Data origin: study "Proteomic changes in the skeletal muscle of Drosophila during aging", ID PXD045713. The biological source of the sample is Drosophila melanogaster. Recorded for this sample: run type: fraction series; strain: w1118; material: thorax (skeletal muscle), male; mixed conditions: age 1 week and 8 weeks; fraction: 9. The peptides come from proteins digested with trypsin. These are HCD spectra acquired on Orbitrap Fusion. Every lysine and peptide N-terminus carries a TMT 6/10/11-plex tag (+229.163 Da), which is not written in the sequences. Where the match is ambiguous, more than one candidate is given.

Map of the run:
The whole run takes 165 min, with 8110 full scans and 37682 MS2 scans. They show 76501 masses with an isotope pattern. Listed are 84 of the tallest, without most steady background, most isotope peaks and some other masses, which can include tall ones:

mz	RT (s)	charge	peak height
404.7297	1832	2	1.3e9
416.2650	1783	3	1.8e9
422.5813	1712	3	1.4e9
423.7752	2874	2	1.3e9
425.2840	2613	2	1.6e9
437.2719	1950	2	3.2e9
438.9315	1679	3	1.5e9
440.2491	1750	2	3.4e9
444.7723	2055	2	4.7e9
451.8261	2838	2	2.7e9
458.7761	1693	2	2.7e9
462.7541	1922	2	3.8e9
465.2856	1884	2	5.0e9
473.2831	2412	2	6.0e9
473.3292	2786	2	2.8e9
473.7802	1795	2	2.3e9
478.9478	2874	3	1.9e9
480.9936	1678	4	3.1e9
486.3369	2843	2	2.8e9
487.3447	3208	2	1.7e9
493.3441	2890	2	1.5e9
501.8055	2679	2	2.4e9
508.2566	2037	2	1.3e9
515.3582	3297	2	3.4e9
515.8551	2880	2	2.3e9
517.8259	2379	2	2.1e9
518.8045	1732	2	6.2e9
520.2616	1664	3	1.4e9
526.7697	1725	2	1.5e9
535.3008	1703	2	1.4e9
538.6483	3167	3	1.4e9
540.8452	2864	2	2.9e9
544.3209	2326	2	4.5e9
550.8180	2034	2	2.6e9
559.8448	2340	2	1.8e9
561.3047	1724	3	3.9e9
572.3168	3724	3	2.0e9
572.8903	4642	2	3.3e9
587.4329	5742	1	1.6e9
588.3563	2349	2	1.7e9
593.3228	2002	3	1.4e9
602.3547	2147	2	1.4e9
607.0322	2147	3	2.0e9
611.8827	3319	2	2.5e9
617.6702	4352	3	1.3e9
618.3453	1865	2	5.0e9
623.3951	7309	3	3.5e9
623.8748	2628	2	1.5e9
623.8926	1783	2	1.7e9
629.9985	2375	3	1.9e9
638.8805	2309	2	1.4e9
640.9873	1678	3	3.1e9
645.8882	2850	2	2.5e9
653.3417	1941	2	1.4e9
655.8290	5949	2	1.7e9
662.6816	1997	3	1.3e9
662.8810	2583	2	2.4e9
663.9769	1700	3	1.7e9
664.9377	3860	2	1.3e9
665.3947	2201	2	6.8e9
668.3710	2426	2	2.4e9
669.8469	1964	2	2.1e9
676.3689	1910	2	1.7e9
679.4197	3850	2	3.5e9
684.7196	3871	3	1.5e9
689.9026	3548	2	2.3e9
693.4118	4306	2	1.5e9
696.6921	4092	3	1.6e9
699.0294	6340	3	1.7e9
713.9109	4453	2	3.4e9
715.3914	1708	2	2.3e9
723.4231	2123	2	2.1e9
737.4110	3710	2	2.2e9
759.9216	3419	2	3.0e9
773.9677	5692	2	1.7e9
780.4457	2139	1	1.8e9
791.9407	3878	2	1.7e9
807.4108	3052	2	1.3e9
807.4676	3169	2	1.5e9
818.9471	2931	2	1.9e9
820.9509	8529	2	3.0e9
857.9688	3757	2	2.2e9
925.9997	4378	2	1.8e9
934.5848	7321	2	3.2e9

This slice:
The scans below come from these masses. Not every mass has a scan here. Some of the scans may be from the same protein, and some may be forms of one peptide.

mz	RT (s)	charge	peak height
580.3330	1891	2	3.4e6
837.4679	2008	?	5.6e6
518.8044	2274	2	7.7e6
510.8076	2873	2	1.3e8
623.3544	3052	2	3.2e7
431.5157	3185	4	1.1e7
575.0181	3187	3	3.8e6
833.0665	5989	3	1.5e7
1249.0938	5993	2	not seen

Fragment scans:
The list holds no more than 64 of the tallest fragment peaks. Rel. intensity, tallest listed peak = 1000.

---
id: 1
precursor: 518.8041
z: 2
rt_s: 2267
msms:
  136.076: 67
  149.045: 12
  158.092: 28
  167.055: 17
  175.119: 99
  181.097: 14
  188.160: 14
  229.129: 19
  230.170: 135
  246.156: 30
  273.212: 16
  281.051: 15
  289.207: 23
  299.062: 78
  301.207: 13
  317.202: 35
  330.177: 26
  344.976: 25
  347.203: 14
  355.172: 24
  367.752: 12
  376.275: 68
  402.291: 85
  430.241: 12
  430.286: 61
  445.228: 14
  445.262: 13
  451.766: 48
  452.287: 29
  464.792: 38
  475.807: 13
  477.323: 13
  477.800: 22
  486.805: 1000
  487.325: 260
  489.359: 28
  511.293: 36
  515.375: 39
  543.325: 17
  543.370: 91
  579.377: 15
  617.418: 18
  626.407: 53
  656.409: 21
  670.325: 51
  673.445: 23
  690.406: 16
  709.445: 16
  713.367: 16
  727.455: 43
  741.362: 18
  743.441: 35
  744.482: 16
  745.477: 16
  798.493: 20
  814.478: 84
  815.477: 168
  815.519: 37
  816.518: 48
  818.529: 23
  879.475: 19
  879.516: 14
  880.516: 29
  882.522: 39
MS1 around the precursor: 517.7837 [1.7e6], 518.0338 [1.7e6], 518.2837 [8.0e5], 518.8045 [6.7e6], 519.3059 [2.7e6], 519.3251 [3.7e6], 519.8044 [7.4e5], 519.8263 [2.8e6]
Identified fragments: y1 (175.119), y2 (246.156), y3 (347.203), b1 (317.202), b2 (430.286), b3 (543.370), b4 (690.406), y1-17 (158.092), y2-17 (229.129), y3-17 (330.177), y4-64 (430.241), y5-64 (543.325), y6-64 (656.409), b4-64 (626.407), b5-64 (727.455), b6-64 (798.493), a1 (289.207), a2 (402.291), a3 (515.375), precursor-64^2 (486.805), intact tag (230.170)
Best candidate: SILM(ox)TAR (high, 99%)
Source protein: AT21115p (GstD9-RA, E4NKK7)

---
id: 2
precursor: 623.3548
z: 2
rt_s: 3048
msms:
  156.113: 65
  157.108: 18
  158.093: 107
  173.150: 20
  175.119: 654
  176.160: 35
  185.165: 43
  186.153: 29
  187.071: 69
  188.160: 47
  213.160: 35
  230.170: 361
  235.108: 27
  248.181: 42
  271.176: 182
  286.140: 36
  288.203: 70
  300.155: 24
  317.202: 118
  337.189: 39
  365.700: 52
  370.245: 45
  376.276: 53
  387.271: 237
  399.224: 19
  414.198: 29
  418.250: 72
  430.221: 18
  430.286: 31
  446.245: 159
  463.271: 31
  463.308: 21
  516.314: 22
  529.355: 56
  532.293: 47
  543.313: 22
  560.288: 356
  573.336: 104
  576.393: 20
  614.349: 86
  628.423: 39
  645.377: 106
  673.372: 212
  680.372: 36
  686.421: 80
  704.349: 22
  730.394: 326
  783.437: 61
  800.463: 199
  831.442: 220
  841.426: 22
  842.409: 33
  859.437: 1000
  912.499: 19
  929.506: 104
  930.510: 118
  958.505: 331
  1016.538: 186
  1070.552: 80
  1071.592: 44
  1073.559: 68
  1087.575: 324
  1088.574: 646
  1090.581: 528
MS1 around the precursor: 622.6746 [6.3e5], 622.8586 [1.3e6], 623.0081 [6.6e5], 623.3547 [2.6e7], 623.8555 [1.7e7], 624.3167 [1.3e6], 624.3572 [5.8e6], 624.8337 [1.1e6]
Identified fragments: y1 (175.119), y2 (288.203), y3 (387.271), y4 (516.314), y5 (573.336), y6 (686.421), y7 (800.463), y8 (929.506), b1 (317.202), b2 (446.245), b3 (560.288), b4 (673.372), b5 (730.394), b6 (859.437), b7 (958.505), b8 (1071.592), y1-18 (157.108), y1-17 (158.093), y2-17 (271.176), y3-17 (370.245), y7-17 (783.437), b6-18 (841.426), b6-17 (842.409), a2 (418.250), a3 (532.293), a4 (645.377), a6 (831.442), a7 (930.510), precursor-18^2 (614.349), internal-VL-28 (185.165), internal-GE (187.071), internal-VL (213.160), internal-GEV (286.140), internal-LGE (300.155), internal-LGEV (399.224), internal-ENLG (414.198), intact tag (230.170)
Best candidate: SENLGEVLR (high, 99%)
Source protein: Transmembrane 9 superfamily member (TM9SF4, Q9V3N6)

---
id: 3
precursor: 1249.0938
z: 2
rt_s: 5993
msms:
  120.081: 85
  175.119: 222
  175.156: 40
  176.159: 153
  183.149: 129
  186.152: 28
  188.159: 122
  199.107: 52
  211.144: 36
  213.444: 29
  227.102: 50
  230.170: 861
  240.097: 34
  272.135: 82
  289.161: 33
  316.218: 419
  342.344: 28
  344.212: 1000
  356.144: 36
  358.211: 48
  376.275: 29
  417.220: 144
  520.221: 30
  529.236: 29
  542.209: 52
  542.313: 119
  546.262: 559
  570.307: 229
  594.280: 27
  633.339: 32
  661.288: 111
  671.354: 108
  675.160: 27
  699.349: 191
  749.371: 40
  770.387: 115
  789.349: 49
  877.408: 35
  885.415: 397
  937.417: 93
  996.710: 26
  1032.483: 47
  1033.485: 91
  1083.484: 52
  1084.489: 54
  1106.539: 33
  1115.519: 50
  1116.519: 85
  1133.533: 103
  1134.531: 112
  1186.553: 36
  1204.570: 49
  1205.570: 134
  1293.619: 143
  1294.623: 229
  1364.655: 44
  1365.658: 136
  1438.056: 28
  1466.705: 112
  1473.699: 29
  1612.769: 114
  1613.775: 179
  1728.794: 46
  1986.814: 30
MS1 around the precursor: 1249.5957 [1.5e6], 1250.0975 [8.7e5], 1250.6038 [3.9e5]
Identified fragments: y1 (175.119), y2 (289.161), y3 (417.220), y4 (546.262), y5 (661.288), y6 (789.349), y8 (1083.484), y10 (1293.619), y11 (1364.655), y13 (1612.769), b1 (344.212), b3 (570.307), b4 (699.349), b5 (770.387), b6 (885.415), b7 (1032.483), b8 (1133.533), b9 (1204.570), y2-17 (272.135), y4-17 (529.236), b8-18 (1115.519), b9-18 (1186.553), a1 (316.218), a3 (542.313), a4 (671.354), internal-PI-28 (183.149), internal-PE-28 (199.107), internal-PI (211.144), internal-PE (227.102), internal-PEE (356.144), internal-PIF (358.211), internal-PEEAD (542.209), internal-PIFFQ (633.339), imm. F (120.081), intact tag (230.170), y8 isotope (1084.489), b8 isotope (1134.531), y13 isotope (1613.775)
Best candidate: NPEEADFTAPIFFQDEQNR (high, 99%)
Source protein: Chitinase-like protein Idgf1 (Idgf1, Q8MM24)

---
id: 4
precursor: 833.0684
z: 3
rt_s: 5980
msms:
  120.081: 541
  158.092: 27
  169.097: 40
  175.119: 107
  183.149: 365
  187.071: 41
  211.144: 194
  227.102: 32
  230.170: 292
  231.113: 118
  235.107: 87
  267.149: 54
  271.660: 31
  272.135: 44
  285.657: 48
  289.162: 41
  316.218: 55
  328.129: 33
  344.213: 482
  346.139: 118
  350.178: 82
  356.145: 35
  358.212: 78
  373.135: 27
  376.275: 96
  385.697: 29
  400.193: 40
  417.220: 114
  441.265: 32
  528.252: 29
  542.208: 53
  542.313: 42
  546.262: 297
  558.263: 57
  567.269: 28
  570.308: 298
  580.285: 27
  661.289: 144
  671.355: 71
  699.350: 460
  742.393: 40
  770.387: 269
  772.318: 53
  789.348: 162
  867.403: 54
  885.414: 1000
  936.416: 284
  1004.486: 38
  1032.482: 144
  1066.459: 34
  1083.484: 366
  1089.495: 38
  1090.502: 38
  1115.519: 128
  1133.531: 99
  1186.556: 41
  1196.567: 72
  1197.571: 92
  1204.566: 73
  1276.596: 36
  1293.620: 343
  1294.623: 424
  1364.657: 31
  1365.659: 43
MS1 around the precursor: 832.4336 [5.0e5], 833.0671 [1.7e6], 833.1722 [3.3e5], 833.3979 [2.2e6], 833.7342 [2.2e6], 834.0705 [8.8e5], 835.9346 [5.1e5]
The same neutral mass as scan 3, in a different charge state and at about the same time. The peaks in common include scan 3's y2, y3, y4, y5, y6, y8, y10 and y11.
Identified fragments: y1 (175.119), y2 (289.162), y3 (417.220), y4 (546.262), y5 (661.289), y6 (789.348), y7 (936.416), y8 (1083.484), y9 (1196.567), y10 (1293.620), y11 (1364.657), b1 (344.213), b2 (441.265), b3 (570.308), b4 (699.350), b5 (770.387), b6 (885.414), b7 (1032.482), b8 (1133.531), b9 (1204.566), y1-17 (158.092), y2-17 (272.135), y3-17 (400.193), y4-18 (528.252), y6-17 (772.318), y8-17 (1066.459), y10-17 (1276.596), b6-18 (867.403), b8-18 (1115.519), b9-18 (1186.556), a1 (316.218), a3 (542.313), a4 (671.355), a5 (742.393), a7 (1004.486), internal-AP (169.097), internal-PI-28 (183.149), internal-AD (187.071), internal-PI (211.144), internal-PE (227.102), internal-PEE (356.145), internal-PIF (358.212), internal-QDE (373.135), internal-PEEAD (542.208), imm. F (120.081), intact tag (230.170), y9 isotope (1197.571), y10 isotope (1294.623), y11 isotope (1365.659)
Best candidate: NPEEADFTAPIFFQDEQNR (high, 99%)
Source protein: Chitinase-like protein Idgf1 (Idgf1, Q8MM24)

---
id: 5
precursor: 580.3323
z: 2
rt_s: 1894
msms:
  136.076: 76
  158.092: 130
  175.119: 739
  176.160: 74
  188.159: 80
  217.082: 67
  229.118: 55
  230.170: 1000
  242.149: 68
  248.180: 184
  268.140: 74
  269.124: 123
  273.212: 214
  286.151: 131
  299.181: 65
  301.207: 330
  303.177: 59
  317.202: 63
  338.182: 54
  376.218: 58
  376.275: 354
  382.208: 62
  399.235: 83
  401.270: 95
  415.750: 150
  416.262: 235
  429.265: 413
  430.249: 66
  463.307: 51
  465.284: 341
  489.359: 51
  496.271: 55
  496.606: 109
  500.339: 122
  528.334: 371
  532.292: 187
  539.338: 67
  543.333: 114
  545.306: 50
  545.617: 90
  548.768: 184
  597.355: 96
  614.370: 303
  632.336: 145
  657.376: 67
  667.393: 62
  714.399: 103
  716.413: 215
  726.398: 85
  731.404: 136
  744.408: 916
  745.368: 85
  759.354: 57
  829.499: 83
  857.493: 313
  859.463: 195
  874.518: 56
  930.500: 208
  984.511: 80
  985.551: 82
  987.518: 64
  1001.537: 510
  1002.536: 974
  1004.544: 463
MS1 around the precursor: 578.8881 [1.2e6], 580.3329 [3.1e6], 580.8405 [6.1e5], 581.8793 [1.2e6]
Identified fragments: y1 (175.119), y2 (303.177), y3 (416.262), y4 (545.306), y5 (632.336), y6 (731.404), y7 (859.463), b1 (301.207), b2 (429.265), b3 (528.334), b5 (744.408), b6 (857.493), b7 (985.551), y1-17 (158.092), y2-17 (286.151), y3-17 (399.235), b4-18 (597.355), b5-18 (726.398), a1 (273.212), a2 (401.270), a3 (500.339), a5 (716.413), a6 (829.499), internal-SE (217.082), internal-LQ (242.149), intact tag (230.170)
Best candidate: AQVSELQR (fairly high, 90%)
Source protein: Protein spindle-F (spn-F, Q9V9Y9)

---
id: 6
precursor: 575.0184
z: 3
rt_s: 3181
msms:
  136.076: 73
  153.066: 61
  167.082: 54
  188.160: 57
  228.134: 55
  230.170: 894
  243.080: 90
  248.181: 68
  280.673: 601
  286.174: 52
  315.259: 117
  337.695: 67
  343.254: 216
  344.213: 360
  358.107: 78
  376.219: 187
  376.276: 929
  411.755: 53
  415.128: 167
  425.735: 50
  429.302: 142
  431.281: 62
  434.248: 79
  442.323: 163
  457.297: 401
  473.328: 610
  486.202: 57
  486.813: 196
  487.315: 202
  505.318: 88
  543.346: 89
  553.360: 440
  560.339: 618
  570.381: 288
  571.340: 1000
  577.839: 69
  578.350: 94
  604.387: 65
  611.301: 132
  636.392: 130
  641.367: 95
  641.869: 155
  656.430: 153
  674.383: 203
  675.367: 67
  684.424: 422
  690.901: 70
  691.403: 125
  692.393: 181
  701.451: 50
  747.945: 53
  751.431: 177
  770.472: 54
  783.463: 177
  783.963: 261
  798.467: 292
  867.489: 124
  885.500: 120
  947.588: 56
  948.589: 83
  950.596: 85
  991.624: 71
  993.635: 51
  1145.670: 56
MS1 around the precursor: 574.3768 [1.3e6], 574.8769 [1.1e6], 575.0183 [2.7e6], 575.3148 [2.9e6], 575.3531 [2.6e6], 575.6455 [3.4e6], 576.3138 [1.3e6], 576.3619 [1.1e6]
Identified fragments: y1 (376.276), y2 (473.328), y3 (570.381), y6^2 (486.813), y9^2 (641.367), y10^2 (690.901), b1 (343.254), b2 (442.323), b5 (751.431), b5^2 (376.219), y3-17 (553.360), a1 (315.259), intact tag (230.170), y6^2 isotope (487.315)
Best candidate: LVHGDVFRPPK (high, 99%)
Source protein: Transmembrane 9 superfamily member (TM9SF4, Q9V3N6)

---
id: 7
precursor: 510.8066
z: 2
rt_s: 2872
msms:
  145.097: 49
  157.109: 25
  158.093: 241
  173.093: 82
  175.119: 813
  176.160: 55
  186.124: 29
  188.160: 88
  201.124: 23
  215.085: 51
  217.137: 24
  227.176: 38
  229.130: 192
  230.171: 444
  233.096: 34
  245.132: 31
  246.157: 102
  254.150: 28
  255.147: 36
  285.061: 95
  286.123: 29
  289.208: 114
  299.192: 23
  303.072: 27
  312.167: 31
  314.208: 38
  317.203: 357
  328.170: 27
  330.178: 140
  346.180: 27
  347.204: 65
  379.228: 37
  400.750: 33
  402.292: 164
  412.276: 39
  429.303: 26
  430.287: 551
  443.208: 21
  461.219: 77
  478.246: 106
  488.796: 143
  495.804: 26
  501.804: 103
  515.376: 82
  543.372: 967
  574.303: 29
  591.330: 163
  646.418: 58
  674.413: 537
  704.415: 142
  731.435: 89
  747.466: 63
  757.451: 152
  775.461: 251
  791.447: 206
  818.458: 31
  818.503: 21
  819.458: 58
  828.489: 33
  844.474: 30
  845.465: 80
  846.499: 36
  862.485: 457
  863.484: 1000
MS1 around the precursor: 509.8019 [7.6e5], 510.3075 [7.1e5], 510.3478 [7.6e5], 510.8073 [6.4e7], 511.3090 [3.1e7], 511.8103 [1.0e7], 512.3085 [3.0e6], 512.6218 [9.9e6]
Compared with scan 1, this peptide measures about 15.99 Da lighter. Shared peaks include that scan's b1, b2, b3, y1, y2 and y3. Moved by the same mass: scan 1's b4 to 674.413.
Identified fragments: y1 (175.119), y2 (246.157), y3 (347.204), y4 (478.246), y5 (591.330), y6 (704.415), b1 (317.203), b2 (430.287), b3 (543.372), b4 (674.413), b5 (775.461), b6 (846.499), y1-18 (157.109), y1-17 (158.093), y2-17 (229.130), y3-17 (330.178), y4-17 (461.219), y5-17 (574.303), b2-18 (412.276), b5-18 (757.451), b6-18 (828.489), a1 (289.208), a2 (402.292), a3 (515.376), a4 (646.418), a5 (747.466), a6 (818.503), precursor-18^2 (501.804), internal-TA-28 (145.097), internal-TA (173.093), internal-MT-18 (215.085), internal-LM-28 (217.137), internal-IL (227.176), internal-MT (233.096), internal-LM (245.132), internal-LMT-18 (328.170), internal-LMT (346.180), intact tag (230.171)
Best candidate: SILMTAR (high, 99%)
Source protein: AT21115p (GstD9-RA, E4NKK7)

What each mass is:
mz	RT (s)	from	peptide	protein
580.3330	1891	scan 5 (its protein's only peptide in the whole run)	AQVSELQR	spn-F (rests on one peptide)
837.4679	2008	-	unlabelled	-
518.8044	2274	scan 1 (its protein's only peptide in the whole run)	SILM(ox)TAR	GstD9-RA (rests on one peptide)
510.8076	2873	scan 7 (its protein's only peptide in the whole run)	SILMTAR	GstD9-RA (rests on one peptide)
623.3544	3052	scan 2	SENLGEVLR	TM9SF4
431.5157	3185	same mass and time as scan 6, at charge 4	LVHGDVFRPPK	TM9SF4
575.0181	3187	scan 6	LVHGDVFRPPK	TM9SF4
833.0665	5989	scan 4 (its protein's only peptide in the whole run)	NPEEADFTAPIFFQDEQNR	Idgf1 (rests on one peptide)
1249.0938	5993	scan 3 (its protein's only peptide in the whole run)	NPEEADFTAPIFFQDEQNR	Idgf1 (rests on one peptide)

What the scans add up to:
- Scans 2 and 6: 2 peptides of Transmembrane 9 superfamily member (TM9SF4, Q9V3N6). These scans cover residues 77-85 and 317-327 of its 630 residues.